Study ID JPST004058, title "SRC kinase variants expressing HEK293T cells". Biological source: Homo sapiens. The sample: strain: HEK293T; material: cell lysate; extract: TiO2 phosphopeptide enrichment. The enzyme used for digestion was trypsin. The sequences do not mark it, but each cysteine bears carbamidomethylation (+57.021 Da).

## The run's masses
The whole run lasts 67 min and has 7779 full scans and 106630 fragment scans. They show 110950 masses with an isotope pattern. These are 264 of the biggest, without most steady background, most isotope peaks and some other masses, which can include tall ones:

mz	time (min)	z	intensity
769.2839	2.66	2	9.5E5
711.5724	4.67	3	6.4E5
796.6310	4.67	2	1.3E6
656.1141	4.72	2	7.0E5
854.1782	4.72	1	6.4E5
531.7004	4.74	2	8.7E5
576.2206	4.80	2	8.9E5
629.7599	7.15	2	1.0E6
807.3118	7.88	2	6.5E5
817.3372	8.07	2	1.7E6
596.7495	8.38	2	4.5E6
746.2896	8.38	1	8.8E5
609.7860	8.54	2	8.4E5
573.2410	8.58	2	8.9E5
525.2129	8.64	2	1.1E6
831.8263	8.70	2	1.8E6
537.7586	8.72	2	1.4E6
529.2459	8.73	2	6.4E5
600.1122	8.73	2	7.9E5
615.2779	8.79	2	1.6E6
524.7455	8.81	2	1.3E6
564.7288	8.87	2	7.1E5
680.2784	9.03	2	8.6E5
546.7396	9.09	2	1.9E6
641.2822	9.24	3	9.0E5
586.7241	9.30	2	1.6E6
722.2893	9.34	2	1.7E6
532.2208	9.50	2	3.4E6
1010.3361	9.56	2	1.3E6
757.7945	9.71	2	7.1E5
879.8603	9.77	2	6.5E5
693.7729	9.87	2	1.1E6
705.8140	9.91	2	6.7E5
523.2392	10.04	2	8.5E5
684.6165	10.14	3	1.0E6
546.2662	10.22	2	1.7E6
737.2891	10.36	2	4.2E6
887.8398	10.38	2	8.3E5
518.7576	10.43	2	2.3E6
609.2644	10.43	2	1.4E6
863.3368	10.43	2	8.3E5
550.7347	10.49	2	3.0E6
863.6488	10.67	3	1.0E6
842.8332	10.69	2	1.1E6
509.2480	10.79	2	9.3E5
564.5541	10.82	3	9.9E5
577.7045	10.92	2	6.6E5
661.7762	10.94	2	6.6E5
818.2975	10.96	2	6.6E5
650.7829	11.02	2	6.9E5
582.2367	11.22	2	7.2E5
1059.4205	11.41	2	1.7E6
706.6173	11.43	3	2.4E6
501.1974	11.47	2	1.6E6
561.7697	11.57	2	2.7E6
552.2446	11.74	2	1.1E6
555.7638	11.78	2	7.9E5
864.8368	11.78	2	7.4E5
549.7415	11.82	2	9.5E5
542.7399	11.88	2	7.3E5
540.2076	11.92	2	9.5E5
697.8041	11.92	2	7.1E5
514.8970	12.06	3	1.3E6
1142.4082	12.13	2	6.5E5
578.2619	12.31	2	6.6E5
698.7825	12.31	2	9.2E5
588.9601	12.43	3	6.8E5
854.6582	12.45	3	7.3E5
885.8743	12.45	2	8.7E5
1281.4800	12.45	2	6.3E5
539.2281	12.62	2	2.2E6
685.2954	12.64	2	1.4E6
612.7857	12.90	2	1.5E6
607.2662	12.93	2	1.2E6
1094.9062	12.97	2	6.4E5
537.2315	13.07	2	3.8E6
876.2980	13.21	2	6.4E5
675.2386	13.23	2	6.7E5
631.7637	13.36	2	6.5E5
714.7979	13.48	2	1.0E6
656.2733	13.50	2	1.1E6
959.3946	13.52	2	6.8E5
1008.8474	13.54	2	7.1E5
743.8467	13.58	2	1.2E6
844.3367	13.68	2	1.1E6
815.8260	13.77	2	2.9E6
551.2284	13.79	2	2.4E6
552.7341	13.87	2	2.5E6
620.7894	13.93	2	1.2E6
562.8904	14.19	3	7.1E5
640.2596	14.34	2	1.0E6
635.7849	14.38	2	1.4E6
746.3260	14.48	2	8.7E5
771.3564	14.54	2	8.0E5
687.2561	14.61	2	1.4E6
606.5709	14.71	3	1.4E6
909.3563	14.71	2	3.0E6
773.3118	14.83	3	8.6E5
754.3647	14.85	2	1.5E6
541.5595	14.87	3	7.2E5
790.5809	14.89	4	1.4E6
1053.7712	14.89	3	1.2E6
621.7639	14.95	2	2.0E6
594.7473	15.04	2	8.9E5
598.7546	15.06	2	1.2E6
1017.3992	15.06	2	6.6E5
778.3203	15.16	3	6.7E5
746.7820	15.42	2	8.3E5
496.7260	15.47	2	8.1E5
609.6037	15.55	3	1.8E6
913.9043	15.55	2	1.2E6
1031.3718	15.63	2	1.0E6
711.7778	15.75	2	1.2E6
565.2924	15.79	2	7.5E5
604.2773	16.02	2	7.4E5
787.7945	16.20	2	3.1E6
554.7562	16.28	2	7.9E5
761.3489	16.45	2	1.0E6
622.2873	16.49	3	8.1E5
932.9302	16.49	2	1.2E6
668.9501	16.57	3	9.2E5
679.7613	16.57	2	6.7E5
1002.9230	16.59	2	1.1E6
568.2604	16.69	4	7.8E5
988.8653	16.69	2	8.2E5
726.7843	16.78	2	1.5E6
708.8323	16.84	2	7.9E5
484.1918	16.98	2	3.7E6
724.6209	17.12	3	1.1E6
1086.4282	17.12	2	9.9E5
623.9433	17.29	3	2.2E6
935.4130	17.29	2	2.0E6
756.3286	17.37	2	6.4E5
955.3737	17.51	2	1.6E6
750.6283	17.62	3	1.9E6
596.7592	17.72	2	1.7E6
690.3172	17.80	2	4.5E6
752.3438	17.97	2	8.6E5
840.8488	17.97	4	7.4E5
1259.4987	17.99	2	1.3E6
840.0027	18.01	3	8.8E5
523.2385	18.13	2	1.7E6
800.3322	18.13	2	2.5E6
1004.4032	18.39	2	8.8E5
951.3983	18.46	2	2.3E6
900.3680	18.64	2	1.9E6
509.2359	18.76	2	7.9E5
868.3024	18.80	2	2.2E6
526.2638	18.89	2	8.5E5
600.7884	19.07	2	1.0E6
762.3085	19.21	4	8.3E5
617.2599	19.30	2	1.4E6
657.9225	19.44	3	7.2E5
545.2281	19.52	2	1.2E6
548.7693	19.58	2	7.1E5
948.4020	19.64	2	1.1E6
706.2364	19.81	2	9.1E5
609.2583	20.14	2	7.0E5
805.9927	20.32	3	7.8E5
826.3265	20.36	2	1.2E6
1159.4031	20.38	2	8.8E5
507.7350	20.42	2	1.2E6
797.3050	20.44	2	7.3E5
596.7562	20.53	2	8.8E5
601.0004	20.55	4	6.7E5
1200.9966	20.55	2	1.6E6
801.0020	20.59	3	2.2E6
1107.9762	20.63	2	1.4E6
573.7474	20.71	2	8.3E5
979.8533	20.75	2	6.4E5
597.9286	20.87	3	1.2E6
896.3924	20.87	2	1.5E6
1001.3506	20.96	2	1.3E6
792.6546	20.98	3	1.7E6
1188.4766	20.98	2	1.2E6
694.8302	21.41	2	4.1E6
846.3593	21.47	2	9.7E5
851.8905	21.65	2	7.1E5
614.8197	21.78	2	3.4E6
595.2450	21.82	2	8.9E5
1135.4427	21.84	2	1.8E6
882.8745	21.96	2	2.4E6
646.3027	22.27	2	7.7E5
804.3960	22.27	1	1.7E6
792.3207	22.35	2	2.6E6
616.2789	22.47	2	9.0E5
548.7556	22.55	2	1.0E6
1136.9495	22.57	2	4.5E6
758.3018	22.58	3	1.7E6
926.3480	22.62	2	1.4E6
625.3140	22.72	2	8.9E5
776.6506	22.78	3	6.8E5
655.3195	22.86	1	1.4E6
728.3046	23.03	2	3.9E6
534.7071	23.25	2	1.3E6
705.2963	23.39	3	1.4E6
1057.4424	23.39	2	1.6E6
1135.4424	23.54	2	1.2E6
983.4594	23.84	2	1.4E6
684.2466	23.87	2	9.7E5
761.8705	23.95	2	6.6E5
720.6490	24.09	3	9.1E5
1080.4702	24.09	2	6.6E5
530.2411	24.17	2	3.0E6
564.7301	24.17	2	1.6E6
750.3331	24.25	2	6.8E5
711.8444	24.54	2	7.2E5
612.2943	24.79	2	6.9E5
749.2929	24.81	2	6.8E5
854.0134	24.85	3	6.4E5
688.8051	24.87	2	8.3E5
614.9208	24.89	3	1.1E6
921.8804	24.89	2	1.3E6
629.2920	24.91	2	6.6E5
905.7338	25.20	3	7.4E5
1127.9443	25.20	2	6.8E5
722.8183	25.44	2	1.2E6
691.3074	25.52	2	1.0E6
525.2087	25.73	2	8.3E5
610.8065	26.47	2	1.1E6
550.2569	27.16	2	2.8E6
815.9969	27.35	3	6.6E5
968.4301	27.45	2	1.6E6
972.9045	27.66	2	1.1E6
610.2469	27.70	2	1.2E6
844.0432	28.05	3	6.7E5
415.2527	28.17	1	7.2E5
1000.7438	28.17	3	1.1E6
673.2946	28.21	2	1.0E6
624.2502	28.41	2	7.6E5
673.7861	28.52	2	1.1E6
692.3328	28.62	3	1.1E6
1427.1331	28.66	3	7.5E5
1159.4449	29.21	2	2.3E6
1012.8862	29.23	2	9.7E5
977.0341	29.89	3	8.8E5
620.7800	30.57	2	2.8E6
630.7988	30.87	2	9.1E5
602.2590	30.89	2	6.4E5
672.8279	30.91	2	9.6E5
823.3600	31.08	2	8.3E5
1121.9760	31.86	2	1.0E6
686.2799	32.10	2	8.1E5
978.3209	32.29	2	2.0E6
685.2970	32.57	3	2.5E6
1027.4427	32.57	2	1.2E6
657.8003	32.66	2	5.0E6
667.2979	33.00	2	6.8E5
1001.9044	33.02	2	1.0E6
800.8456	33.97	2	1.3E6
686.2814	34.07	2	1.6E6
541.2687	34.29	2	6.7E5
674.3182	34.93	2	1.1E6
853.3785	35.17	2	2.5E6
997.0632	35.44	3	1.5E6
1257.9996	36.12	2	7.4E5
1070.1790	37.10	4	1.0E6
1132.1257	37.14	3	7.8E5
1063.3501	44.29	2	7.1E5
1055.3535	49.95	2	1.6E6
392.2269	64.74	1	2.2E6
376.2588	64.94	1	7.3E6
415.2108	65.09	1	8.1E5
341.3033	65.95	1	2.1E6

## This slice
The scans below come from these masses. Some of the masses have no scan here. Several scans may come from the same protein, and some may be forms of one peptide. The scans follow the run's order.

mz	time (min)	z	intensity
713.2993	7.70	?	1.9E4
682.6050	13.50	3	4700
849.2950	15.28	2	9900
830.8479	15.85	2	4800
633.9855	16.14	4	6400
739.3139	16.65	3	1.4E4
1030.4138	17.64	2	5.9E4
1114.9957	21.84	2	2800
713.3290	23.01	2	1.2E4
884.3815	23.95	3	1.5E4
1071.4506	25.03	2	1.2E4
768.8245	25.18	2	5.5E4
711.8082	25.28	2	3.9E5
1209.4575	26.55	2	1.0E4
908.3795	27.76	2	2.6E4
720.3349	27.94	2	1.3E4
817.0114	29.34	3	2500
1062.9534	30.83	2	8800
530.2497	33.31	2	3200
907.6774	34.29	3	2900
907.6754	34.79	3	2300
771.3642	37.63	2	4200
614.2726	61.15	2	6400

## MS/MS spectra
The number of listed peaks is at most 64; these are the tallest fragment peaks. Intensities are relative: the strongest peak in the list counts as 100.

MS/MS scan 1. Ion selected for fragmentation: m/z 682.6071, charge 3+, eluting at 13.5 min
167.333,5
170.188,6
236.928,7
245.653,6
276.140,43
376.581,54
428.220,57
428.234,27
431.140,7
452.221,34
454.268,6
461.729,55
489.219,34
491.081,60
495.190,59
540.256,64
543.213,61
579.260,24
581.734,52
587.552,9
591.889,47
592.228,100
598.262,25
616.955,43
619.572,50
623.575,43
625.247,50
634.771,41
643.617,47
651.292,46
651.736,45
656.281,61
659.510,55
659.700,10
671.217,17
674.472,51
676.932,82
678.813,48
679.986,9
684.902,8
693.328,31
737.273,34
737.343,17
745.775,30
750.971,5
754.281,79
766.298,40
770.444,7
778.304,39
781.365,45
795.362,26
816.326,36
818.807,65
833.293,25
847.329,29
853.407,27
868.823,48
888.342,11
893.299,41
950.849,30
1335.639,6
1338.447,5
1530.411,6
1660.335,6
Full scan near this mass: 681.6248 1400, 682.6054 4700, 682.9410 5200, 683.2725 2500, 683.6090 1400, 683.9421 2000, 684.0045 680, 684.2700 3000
Rank 1: SSVHQPGSHY(+79.97)CQGCAYK 90%
From: Cysteine-rich PDZ-binding protein (CRIPT, Q9P021)
Ion assignments: {"598.262": "y5", "651.736": "b11-H2O 2+", "676.932": "parent-NH3 3+", "693.328": "b7", "745.775": "y12-NH3 2+", "754.281": "y12 2+", "833.293": "b14 2+", "868.823": "b15 2+"}

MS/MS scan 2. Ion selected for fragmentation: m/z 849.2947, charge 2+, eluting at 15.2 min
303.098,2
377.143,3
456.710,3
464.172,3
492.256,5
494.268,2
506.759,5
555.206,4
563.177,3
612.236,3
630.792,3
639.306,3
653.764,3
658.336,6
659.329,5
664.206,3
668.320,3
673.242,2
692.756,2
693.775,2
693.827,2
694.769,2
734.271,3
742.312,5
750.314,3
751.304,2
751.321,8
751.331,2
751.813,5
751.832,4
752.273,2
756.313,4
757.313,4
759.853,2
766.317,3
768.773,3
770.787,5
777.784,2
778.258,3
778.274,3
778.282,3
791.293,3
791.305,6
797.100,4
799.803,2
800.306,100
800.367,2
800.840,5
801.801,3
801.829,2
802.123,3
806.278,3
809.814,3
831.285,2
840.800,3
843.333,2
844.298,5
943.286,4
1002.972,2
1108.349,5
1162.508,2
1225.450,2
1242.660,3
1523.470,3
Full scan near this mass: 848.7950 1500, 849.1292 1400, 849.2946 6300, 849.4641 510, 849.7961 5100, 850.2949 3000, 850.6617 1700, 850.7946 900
Rank 1: S(+79.97)GSYSGRS(+79.97)PS(+79.97)PYGR 30%; alternatively SGS(+79.97)YSGRS(+79.97)PS(+79.97)PYGR 30%; alternatively S(+79.97)GSYS(+79.97)GRSPS(+79.97)PYGR 10%; alternatively SGS(+79.97)YS(+79.97)GRSPS(+79.97)PYGR 5%
The peaks do not settle the modification site.
From: Cyclin-dependent kinase 12 (CDK12, Q9NYV4), if the peptide is right
Ion assignments for the leading candidate: {"377.143": "b4-H3PO4", "464.172": "b5-H3PO4", "492.256": "y4", "612.236": "y10 2+", "658.336": "y6-H3PO4", "693.775": "y11 2+", "756.313": "y6", "800.306": "parent-H3PO4 2+", "844.298": "b8-H3PO4", "1108.349": "b10-H3PO4", "1523.470": "b13"}

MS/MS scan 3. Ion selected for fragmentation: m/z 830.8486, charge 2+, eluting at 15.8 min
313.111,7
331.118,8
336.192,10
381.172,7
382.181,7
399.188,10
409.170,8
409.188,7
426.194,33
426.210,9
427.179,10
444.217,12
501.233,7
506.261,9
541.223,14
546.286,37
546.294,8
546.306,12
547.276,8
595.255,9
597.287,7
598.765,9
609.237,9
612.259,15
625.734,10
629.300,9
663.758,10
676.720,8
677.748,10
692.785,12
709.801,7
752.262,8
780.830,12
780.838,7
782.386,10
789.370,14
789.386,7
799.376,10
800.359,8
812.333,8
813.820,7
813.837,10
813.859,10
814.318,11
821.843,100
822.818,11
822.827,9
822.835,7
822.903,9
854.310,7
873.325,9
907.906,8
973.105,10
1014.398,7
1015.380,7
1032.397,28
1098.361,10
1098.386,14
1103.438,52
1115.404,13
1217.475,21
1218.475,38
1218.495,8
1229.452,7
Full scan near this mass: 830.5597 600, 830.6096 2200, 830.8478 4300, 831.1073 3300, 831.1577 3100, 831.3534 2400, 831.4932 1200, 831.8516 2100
Rank 1: QDSINAY(+79.97)NEPNSTK 90%
From: SWI/SNF-related matrix-associated actin-dependent regulator of chromatin subfamily A member 5 (SMARCA5, O60264)
Ion assignments: {"313.111": "b3-H2O", "331.118": "b3", "426.194": "b4-H2O", "427.179": "b4-NH3", "444.217": "b4", "541.223": "b5-NH3", "546.286": "y5", "609.237": "y10 2+", "612.259": "b6-NH3", "629.300": "b6", "789.370": "y7", "821.843": "parent-H2O 2+", "854.310": "b7-H2O", "1014.398": "y8-H2O", "1015.380": "y8-NH3", "1032.397": "y8", "1098.386": "b9-NH3", "1103.438": "y9", "1115.404": "b9", "1217.475": "y10"}

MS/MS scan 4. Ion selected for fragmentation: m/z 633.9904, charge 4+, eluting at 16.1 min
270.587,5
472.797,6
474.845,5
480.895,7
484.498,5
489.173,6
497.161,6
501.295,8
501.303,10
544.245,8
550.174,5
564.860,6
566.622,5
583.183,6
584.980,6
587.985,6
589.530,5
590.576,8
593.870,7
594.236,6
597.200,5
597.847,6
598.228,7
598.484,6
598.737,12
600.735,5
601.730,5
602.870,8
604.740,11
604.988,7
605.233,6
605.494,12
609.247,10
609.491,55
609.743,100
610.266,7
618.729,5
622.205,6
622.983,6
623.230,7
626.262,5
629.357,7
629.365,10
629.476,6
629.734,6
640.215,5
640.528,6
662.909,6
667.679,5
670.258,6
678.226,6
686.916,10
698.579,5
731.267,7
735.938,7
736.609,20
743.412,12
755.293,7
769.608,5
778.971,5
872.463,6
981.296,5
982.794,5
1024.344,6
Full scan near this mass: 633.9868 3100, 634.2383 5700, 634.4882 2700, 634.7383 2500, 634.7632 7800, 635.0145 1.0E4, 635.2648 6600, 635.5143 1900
Rank 1: not identified

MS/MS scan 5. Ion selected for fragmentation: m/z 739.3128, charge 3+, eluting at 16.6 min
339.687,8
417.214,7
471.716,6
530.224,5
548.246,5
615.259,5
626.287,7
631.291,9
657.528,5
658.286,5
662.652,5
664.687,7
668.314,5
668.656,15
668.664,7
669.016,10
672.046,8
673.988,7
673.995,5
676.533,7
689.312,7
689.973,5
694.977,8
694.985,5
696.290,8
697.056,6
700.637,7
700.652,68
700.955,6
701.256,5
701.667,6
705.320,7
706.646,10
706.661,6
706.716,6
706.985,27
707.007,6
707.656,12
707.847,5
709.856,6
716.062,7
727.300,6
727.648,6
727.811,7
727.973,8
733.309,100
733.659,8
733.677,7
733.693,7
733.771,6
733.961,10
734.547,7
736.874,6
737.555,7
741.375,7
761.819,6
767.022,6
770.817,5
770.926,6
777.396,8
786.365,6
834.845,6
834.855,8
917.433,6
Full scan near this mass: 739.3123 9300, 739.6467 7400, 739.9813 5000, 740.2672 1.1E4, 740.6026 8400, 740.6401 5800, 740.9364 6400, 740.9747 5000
Rank 1: EPSAYQSSTRS(+79.97)PS(+79.97)PYSRR 45%; alternatively EPSAYQSS(+79.97)TRSPS(+79.97)PYSRR 10%; alternatively EPSAYQSSTRS(+79.97)PSPY(+79.97)SRR 10%
The peaks do not settle the modification site.
From: Cyclin-dependent kinase 12 (CDK12, Q9NYV4), if the peptide is right
Ion assignments for the leading candidate: {"339.687": "y5 2+", "471.716": "y7 2+", "530.224": "b5-H2O", "658.286": "b6-H2O", "696.290": "y17 3+", "706.646": "parent-H3PO4 3+", "727.300": "y11 2+", "733.309": "parent-H2O 3+", "761.819": "y12-H2O 2+", "770.817": "y12 2+", "834.845": "y13 2+"}

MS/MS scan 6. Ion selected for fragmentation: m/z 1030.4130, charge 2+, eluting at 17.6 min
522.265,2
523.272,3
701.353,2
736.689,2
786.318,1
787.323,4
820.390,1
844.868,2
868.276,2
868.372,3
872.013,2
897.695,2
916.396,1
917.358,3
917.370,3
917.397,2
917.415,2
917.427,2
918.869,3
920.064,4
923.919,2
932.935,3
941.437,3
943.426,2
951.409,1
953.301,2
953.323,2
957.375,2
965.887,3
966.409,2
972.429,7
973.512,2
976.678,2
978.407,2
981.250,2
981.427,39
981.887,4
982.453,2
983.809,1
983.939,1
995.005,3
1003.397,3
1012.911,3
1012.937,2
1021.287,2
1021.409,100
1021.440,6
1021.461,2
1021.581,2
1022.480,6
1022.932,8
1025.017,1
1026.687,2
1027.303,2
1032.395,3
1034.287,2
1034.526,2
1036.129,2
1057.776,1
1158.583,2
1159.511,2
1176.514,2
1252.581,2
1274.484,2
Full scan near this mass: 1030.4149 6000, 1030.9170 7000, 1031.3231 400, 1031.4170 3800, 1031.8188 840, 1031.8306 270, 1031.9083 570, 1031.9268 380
Rank 1: EPSAYQSSTRS(+79.97)PS(+79.97)PYSR 45%; alternatively EPS(+79.97)AYQSSTRSPS(+79.97)PYSR 15%; alternatively EPSAY(+79.97)QSSTRSPS(+79.97)PYSR 10%
The peaks do not settle the modification site.
From: Cyclin-dependent kinase 12 (CDK12, Q9NYV4), if the peptide is right
Ion assignments for the leading candidate: {"522.265": "y4", "786.318": "y6", "868.372": "y15-H3PO4 2+", "917.358": "y15 2+", "951.409": "b9", "953.323": "y7", "957.375": "y16-NH3 2+", "965.887": "y16 2+", "981.427": "parent-H3PO4 2+", "1021.409": "parent-H2O 2+", "1176.514": "b11-H3PO4", "1274.484": "b11"}

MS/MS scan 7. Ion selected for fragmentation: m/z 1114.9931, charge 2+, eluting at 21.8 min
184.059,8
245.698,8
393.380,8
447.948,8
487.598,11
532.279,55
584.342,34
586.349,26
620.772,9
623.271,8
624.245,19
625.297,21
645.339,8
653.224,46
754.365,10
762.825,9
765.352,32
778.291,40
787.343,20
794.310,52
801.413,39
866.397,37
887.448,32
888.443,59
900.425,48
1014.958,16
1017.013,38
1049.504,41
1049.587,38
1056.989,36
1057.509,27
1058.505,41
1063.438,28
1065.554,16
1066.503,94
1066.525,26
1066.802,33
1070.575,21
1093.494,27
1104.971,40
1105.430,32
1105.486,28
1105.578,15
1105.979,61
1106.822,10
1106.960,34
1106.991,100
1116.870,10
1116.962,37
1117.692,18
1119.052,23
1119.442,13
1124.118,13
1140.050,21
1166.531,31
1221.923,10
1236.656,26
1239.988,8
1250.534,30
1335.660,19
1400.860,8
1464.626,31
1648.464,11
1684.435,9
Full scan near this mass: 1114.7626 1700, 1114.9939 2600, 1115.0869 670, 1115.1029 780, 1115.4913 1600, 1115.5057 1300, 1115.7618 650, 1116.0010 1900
Rank 1: NSSS(+79.97)PVAATPASVNTT(+79.97)PDKPK 35%; alternatively NS(+79.97)SSPVAATPASVNTT(+79.97)PDKPK 25%; alternatively NSS(+79.97)SPVAATPASVNTT(+79.97)PDKPK 20%
The peaks do not settle the modification site.
From: Transcription factor HES-1 (HES1, Q14469)
Ion assignments for the leading candidate: {"584.342": "y5", "625.297": "b7-H3PO4", "765.352": "y6", "794.310": "b8", "866.397": "y7", "887.448": "y17 2+", "1063.438": "b11", "1105.979": "parent-H2O 2+", "1166.531": "y10", "1236.656": "y12-H3PO4", "1464.626": "b15"}

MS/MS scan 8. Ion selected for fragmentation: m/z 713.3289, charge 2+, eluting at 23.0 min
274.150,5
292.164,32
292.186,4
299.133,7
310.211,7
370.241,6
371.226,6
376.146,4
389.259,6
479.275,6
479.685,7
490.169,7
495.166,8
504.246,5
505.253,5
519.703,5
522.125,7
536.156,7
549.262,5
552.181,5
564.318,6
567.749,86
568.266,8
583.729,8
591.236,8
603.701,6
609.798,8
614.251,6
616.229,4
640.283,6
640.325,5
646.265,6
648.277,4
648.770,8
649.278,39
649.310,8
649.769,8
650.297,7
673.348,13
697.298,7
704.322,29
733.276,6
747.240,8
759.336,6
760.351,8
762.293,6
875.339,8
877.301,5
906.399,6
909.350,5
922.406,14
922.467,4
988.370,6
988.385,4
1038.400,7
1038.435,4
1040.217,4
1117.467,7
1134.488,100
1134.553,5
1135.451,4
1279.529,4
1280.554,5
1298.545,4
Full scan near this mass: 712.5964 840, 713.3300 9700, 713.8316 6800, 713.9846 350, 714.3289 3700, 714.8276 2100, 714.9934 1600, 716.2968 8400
Rank 1: KYPDYY(+79.97)QQIK 70%; alternatively KYPDY(+79.97)YQQIK 25%
The peaks do not settle the modification site.
From: Protein polybromo-1 (PBRM1, Q86U86)
Ion assignments for the leading candidate: {"274.150": "b2-H2O", "292.164": "b2", "371.226": "y3-NH3", "504.246": "b4", "519.703": "b7 2+", "522.125": "internal DYY(+79.97)", "567.749": "y8 2+", "583.729": "b8 2+", "640.283": "b9 2+", "649.278": "y9 2+", "649.310": "b5-H2O", "704.322": "parent-H2O 2+", "747.240": "internal PDYY(+79.97)Q", "759.336": "y5", "922.406": "y6", "1038.400": "b7", "1117.467": "y8-NH3", "1134.488": "y8", "1279.529": "b9"}

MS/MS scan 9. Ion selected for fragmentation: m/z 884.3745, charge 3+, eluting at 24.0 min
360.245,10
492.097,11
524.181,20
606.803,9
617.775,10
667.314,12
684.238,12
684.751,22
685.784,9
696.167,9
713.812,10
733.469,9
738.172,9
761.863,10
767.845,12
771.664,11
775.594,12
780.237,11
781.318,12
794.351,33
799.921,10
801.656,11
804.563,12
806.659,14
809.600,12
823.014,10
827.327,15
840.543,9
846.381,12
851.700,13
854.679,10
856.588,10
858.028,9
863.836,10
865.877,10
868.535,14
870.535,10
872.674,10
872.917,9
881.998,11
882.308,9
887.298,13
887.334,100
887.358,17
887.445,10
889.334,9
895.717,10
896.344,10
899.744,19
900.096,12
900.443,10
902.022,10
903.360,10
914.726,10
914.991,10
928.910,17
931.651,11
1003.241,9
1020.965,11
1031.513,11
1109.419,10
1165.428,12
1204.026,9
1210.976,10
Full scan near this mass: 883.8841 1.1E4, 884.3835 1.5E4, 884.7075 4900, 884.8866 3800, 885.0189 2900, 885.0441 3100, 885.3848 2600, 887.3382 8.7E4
Rank 1: ATS(+79.97)PSSSVSGDFDDGHHSVSTPGPSR 35%; alternatively ATSPS(+79.97)SSVSGDFDDGHHSVSTPGPSR 5%; alternatively ATSPSS(+79.97)SVSGDFDDGHHSVSTPGPSR 5%
The peaks do not settle the modification site.
From: Protein polybromo-1 (PBRM1, Q86U86), if the peptide is right
Ion assignments for the leading candidate: {"524.181": "b5", "667.314": "y13 2+", "851.700": "parent-H3PO4 3+", "887.445": "y9", "1020.965": "y20 2+", "1109.419": "b22-H2O 2+"}

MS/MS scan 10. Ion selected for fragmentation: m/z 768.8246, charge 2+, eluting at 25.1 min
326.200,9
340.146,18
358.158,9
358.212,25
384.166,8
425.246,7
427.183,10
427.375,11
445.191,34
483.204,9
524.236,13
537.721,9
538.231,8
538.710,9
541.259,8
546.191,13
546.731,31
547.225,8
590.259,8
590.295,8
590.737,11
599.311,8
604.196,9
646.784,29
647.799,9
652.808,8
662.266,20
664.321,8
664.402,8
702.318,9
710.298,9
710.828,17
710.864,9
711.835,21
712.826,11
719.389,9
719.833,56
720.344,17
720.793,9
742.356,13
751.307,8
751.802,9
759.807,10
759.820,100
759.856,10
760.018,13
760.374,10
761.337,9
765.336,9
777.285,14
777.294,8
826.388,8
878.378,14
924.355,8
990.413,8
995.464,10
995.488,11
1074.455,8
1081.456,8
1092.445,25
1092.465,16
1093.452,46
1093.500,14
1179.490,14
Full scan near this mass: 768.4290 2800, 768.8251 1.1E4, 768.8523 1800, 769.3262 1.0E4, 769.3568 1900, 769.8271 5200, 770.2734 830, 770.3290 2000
Rank 1: EDLSPAFDHS(+79.97)PNK 99%
From: Tyrosine-protein phosphatase non-receptor type 2 (PTPN2, P17706)
Ion assignments: {"340.146": "b3-H2O", "358.158": "b3", "358.212": "y3", "427.183": "b4-H2O", "445.191": "b4", "524.236": "b5-H2O", "537.721": "y9-H2O 2+", "541.259": "y10-H3PO4 2+", "546.731": "y9 2+", "646.784": "y11 2+", "662.266": "y5", "719.833": "parent-H3PO4 2+", "759.820": "parent-H2O 2+", "777.294": "y6", "826.388": "y7-H3PO4", "924.355": "y7", "1074.455": "y9-H2O", "1081.456": "b10-H3PO4", "1092.445": "y9", "1179.490": "y10"}

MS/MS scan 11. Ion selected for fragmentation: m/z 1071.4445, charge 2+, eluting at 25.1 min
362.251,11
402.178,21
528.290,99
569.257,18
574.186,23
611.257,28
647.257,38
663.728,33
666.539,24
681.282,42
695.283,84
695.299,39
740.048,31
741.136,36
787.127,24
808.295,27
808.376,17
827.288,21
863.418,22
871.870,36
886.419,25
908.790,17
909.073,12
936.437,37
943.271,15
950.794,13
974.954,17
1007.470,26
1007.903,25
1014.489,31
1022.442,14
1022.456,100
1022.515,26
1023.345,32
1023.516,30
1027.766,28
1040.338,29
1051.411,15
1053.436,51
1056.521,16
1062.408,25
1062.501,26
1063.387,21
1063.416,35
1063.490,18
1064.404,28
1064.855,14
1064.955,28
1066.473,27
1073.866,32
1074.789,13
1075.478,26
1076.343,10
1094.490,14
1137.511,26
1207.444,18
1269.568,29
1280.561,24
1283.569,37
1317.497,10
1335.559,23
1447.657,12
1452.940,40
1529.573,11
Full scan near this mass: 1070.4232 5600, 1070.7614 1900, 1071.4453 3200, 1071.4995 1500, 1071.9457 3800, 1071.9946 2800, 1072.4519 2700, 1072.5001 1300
Rank 1: SWQEDSESGEAQLS(+79.97)PQAGR 90%
From: Protein FAM13B (FAM13B, Q9NYF5)
Ion assignments: {"402.178": "b3", "528.290": "y5", "695.283": "y6", "808.376": "y7", "936.437": "y8", "1007.470": "y9", "1022.456": "parent-H3PO4 2+", "1280.561": "y12", "1317.497": "b12-NH3"}

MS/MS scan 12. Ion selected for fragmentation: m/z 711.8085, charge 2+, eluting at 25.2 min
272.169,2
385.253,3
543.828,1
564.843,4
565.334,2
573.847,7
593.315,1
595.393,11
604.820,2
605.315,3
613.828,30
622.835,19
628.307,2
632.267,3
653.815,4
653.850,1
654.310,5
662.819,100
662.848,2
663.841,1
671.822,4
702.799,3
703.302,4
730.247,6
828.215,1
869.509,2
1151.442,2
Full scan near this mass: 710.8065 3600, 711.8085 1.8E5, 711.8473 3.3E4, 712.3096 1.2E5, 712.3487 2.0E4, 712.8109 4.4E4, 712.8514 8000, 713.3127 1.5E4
Rank 1: S(+79.97)ELES(+79.97)GKFLPR 90%
From: Uncharacterized protein KIAA0232 (KIAA0232, Q92628)
Ion assignments: {"272.169": "y2", "385.253": "y3", "628.307": "y10 2+", "662.819": "parent-H3PO4 2+", "702.799": "parent-H2O 2+", "703.302": "parent-NH3 2+", "1151.442": "b9"}

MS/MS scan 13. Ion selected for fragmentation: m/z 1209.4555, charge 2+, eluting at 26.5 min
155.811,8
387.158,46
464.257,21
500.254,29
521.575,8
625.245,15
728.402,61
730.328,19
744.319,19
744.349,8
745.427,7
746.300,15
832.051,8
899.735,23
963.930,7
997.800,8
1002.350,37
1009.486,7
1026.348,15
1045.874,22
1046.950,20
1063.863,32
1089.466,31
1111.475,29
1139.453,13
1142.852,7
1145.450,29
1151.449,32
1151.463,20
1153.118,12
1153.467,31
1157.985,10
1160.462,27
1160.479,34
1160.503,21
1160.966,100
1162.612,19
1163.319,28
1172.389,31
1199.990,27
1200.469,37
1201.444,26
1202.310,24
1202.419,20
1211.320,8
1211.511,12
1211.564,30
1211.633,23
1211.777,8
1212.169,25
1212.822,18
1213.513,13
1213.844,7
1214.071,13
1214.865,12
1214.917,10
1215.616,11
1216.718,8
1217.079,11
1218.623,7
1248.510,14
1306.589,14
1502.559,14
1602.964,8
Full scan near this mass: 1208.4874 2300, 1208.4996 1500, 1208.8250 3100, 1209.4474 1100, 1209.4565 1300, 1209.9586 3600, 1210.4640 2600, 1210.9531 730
Rank 1: no reliable match

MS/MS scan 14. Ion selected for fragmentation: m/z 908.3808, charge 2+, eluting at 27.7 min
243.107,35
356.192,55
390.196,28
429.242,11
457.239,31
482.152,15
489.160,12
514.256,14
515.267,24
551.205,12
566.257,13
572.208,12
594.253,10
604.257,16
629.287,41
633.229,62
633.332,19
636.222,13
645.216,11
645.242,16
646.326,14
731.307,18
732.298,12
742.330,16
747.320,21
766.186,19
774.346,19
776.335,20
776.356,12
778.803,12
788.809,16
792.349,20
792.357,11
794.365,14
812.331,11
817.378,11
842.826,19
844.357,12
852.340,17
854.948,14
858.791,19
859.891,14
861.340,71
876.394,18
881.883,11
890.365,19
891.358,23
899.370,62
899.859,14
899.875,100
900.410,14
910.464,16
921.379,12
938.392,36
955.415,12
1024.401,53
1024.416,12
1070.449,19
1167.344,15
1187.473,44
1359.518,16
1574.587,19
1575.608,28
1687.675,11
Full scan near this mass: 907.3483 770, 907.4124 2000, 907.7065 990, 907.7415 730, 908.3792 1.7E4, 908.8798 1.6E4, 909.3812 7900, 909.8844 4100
Rank 1: IQNTGDYYDLY(+79.97)GGEK 99%
From: Tyrosine-protein phosphatase non-receptor type 11 (PTPN11, Q06124)
Ion assignments: {"243.107": "internal QN", "356.192": "b3", "390.196": "y4", "429.242": "a4", "457.239": "b4", "514.256": "b5", "629.287": "b6", "633.229": "y5", "774.346": "b7-H2O", "778.803": "y13-H2O 2+", "792.349": "b7", "842.826": "y14-H2O 2+", "861.340": "y7", "899.370": "parent-H2O 2+", "899.859": "parent-NH3 2+", "899.875": "parent-H2O 2+ isotope", "938.392": "b8-NH3", "955.415": "b8", "1024.401": "y8", "1070.449": "b9", "1187.473": "y9", "1359.518": "y11", "1574.587": "y13"}

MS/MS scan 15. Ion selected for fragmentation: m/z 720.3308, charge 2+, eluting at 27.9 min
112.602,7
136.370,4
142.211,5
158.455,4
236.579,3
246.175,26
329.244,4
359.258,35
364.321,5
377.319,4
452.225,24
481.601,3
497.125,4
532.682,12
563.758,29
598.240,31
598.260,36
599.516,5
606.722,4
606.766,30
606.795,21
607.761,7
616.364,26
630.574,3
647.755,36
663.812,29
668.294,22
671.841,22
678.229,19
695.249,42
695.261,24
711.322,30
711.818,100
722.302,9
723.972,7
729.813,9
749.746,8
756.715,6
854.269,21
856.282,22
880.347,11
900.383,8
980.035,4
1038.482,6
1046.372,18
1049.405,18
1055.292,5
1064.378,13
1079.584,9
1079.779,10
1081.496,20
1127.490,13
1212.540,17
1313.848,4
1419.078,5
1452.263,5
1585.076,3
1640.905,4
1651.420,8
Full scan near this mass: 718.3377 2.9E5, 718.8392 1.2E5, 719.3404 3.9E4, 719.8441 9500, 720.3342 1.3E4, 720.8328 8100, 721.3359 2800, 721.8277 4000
Rank 1: NISHY(+79.97)EEQLVK 90%
From: cAMP-dependent protein kinase type II-alpha regulatory subunit (PRKAR2A, P13861)
Ion assignments: {"452.225": "b4", "532.682": "b8-NH3 2+", "598.260": "y9-NH3 2+", "606.766": "y9 2+", "616.364": "y5", "678.229": "b5-NH3", "695.249": "b5", "711.322": "parent-H2O 2+", "711.818": "parent-NH3 2+", "1064.378": "b8-NH3", "1212.540": "y9"}

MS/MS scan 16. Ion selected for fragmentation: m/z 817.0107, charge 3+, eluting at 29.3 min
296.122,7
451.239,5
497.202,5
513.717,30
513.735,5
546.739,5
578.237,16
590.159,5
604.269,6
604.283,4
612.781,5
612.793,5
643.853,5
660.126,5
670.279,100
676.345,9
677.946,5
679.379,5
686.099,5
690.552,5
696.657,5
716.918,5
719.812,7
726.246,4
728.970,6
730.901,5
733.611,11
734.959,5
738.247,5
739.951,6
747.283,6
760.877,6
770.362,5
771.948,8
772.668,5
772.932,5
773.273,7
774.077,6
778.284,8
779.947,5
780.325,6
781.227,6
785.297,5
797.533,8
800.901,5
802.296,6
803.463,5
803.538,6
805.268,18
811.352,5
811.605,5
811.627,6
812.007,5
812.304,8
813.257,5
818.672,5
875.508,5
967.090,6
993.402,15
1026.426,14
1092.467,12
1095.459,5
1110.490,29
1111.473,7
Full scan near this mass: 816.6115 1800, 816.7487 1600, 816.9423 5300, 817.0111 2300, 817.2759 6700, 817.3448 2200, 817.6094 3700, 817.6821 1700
Rank 1: YLAEDSNMSVPSEPSS(+79.97)PQSSTR 35%; alternatively YLAEDSNMSVPSEPSSPQSS(+79.97)TR 10%; alternatively YLAEDSNMSVPSEPSSPQS(+79.97)STR 10%; alternatively YLAEDSNMSVPSEPS(+79.97)SPQSSTR 5%
The peaks do not settle the modification site.
From: Serine/threonine-protein kinase PRP4 homolog (PRP4K, Q13523), if the peptide is right
Ion assignments for the leading candidate: {"513.717": "y9 2+", "578.237": "y10 2+", "670.279": "y12 2+", "719.812": "y13 2+", "993.402": "b9-H2O", "1026.426": "y9", "1092.467": "b10-H2O"}

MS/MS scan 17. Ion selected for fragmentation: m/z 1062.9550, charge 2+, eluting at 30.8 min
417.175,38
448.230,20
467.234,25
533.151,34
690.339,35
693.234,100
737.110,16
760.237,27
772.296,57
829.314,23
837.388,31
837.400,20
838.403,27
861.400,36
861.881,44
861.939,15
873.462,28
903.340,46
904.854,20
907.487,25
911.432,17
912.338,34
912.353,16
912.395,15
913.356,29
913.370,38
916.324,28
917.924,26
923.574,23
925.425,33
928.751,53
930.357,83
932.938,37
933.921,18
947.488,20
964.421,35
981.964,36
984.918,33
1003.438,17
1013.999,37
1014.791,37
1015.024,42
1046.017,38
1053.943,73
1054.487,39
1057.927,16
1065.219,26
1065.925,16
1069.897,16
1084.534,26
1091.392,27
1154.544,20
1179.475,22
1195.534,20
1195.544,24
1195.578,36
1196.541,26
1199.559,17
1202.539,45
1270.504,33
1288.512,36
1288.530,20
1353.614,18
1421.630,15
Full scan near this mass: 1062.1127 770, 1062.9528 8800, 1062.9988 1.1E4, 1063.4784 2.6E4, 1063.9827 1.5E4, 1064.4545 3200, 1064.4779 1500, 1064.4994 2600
Rank 1: ASEQIY(+79.97)GTPSSSPYECLR 90%
From: Dynactin subunit 1 (DCTN1, Q14203)
Ion assignments: {"448.230": "y3", "772.296": "b6", "829.314": "b7", "837.388": "y6", "912.353": "b8-H2O", "930.357": "b8", "1053.943": "parent-H2O 2+", "1195.544": "y10", "1196.541": "y10 isotope", "1270.504": "b12-H2O", "1288.512": "b12", "1353.614": "y12"}

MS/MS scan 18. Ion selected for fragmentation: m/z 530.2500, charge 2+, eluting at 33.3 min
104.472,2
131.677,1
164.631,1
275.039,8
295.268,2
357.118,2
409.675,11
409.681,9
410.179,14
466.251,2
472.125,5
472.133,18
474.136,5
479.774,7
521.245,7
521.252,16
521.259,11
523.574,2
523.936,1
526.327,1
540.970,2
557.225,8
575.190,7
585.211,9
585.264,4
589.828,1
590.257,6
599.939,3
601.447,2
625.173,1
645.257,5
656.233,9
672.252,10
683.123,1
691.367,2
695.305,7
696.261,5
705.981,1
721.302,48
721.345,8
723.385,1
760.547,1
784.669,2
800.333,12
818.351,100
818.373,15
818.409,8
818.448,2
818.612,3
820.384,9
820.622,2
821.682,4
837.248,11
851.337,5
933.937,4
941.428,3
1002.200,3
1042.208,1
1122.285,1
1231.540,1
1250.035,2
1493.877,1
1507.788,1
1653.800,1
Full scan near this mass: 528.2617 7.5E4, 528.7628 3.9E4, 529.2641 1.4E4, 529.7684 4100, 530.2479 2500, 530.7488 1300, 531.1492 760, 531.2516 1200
Rank 1: QLPMY(+79.97)LSK 70%
From: PMS1 protein homolog 1 (PMS1, P54277), if the peptide is right
Ion assignments: {"409.681": "y6 2+", "472.133": "internal PMY(+79.97)", "521.245": "parent-H2O 2+", "575.190": "internal MY(+79.97)LS", "585.211": "internal LPMY(+79.97)", "590.257": "y4", "721.302": "y5", "800.333": "y6-H2O", "818.351": "y6"}

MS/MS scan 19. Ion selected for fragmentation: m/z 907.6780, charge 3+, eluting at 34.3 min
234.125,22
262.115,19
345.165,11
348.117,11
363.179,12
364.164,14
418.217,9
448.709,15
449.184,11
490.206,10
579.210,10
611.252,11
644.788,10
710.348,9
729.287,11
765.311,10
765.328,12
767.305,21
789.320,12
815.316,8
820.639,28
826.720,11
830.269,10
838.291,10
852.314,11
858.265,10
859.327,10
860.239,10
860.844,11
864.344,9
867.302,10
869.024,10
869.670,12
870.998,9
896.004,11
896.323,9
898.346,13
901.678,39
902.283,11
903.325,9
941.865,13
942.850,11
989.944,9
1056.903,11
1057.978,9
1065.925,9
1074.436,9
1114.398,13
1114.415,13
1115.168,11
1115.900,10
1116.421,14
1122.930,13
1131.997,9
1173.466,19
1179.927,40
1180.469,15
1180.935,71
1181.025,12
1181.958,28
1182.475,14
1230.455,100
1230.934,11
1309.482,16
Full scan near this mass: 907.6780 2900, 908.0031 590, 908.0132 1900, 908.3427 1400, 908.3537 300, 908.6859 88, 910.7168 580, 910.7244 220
Rank 1: NFTMDTESSVY(+79.97)NFEGEDY(+79.97)REK 45%; alternatively NFTMDTESS(+79.97)VY(+79.97)NFEGEDYREK 30%; alternatively NFTMDTES(+79.97)SVY(+79.97)NFEGEDYREK 10%
The peaks do not settle the modification site.
From: SWI/SNF-related matrix-associated actin-dependent regulator of chromatin subfamily A member 5 (SMARCA5, O60264)
Ion assignments for the leading candidate: {"234.125": "a2", "262.115": "b2", "820.639": "y19 3+", "869.670": "y20 3+", "898.346": "y13 2+", "901.678": "parent-H2O 3+", "941.865": "y14 2+", "1056.903": "y16 2+", "1114.415": "y17 2+", "1179.927": "y18 2+", "1230.455": "y19 2+"}

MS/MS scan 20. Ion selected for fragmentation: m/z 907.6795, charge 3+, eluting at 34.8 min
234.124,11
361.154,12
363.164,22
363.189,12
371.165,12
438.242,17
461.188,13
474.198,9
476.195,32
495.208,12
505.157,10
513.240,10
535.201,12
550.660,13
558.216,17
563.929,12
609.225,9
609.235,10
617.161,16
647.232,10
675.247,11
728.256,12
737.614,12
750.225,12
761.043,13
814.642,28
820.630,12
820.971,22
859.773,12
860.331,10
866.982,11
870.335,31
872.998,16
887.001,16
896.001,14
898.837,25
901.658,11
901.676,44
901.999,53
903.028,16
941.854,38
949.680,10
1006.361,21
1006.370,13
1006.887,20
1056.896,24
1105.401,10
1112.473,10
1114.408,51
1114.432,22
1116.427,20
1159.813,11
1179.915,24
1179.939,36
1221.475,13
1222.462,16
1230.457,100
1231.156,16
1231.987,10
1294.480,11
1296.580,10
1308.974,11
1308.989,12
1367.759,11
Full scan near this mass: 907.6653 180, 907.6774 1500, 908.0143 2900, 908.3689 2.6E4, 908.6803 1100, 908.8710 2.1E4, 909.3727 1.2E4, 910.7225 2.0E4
Rank 1: NFTMDTESSVY(+79.97)NFEGEDY(+79.97)REK 90%
From: SWI/SNF-related matrix-associated actin-dependent regulator of chromatin subfamily A member 5 (SMARCA5, O60264)
Ion assignments: {"234.124": "a2", "363.164": "b3", "476.195": "b4-H2O", "609.235": "b5", "675.247": "y10-NH3 2+", "901.676": "parent-H2O 3+", "901.999": "parent-NH3 3+", "941.854": "y14 2+", "1006.370": "y15 2+", "1056.896": "y16 2+", "1112.473": "b10", "1114.408": "y17 2+", "1179.939": "y18 2+", "1230.457": "y19 2+"}

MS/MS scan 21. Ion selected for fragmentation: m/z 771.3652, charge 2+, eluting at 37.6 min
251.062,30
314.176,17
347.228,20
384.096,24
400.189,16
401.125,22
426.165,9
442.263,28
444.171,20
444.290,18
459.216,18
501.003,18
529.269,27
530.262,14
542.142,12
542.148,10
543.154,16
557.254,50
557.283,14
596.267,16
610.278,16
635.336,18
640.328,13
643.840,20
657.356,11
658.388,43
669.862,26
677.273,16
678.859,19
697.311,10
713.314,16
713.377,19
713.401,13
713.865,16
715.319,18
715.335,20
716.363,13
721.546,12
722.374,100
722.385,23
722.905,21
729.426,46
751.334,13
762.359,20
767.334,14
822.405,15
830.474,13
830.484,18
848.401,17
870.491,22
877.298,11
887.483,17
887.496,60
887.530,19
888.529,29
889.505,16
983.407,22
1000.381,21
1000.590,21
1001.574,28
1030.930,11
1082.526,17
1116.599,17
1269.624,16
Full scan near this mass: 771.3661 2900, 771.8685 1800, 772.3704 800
Rank 1: SAS(+79.97)TDLGTADVVLGR 45%; alternatively SAST(+79.97)DLGTADVVLGR 30%; alternatively S(+79.97)ASTDLGTADVVLGR 20%
The peaks do not settle the modification site.
From: R3H domain-containing protein 2 (R3HDM2, Q9Y2K5)
Ion assignments for the leading candidate: {"444.171": "b5-H3PO4", "444.290": "y4", "542.148": "b5", "557.254": "b6-H3PO4", "658.388": "y6", "678.859": "y14-H3PO4 2+", "715.319": "b8-H3PO4", "722.374": "parent-H3PO4 2+", "729.426": "y7", "762.359": "parent-H2O 2+", "830.474": "y8", "887.496": "y9", "1000.590": "y10", "1269.624": "b14-H3PO4"}

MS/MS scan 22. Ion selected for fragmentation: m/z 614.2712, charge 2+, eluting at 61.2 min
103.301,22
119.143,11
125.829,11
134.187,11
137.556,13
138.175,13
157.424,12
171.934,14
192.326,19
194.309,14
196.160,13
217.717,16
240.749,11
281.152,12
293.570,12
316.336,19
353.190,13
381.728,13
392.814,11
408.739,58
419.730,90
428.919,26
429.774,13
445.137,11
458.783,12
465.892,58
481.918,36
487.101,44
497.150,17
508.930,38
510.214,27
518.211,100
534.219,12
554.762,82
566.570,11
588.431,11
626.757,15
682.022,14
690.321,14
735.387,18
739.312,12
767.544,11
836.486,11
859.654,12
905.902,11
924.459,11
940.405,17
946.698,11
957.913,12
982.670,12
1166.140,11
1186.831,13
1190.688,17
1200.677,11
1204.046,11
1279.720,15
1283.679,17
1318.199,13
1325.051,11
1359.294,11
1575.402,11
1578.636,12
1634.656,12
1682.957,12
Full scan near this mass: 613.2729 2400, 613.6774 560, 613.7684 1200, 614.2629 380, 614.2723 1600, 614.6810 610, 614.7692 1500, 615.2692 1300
Rank 1: no peptide assigned

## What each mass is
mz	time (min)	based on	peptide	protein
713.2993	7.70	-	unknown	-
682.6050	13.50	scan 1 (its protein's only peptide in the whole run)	SSVHQPGSHY(+79.97)CQGCAYK	CRIPT (rests on one peptide)
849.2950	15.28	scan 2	S(+79.97)GSYSGRS(+79.97)PS(+79.97)PYGR (only a guess)	CDK12, if the peptide is right
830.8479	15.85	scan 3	QDSINAY(+79.97)NEPNSTK	SMARCA5
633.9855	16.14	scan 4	unknown	-
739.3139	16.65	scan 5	EPSAYQSSTRS(+79.97)PS(+79.97)PYSRR (only a guess)	CDK12, if the peptide is right
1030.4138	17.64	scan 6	EPSAYQSSTRS(+79.97)PS(+79.97)PYSR (only a guess)	CDK12, if the peptide is right
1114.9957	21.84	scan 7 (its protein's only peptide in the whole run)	NSSS(+79.97)PVAATPASVNTT(+79.97)PDKPK (site uncertain)	HES1 (rests on one peptide)
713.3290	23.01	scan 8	KYPDYY(+79.97)QQIK (site uncertain)	PBRM1
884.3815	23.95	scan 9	ATS(+79.97)PSSSVSGDFDDGHHSVSTPGPSR (only a guess)	PBRM1, if the peptide is right
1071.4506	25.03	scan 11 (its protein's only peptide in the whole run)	SWQEDSESGEAQLS(+79.97)PQAGR	FAM13B (rests on one peptide)
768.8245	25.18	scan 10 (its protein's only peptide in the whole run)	EDLSPAFDHS(+79.97)PNK	PTPN2 (rests on one peptide)
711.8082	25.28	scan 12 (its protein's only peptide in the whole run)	S(+79.97)ELES(+79.97)GKFLPR	KIAA0232 (rests on one peptide)
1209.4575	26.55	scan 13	unknown	-
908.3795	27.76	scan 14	IQNTGDYYDLY(+79.97)GGEK	PTPN11
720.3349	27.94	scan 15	NISHY(+79.97)EEQLVK	PRKAR2A
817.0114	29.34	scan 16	YLAEDSNMSVPSEPSS(+79.97)PQSSTR (only a guess)	PRP4K, if the peptide is right
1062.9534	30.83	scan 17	ASEQIY(+79.97)GTPSSSPYECLR	DCTN1
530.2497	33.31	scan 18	QLPMY(+79.97)LSK (uncertain)	PMS1, if the peptide is right
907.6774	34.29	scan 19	NFTMDTESSVY(+79.97)NFEGEDY(+79.97)REK (site uncertain)	SMARCA5
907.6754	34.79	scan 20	NFTMDTESSVY(+79.97)NFEGEDY(+79.97)REK	SMARCA5
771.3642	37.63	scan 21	SAS(+79.97)TDLGTADVVLGR (site uncertain)	R3HDM2
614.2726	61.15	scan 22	unknown	-

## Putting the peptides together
- Scans 3, 19 and 20: 2 peptides of SWI/SNF-related matrix-associated actin-dependent regulator of chromatin subfamily A member 5 (SMARCA5, O60264). These scans cover residues 539-552 and 702-722 of its 1052 residues.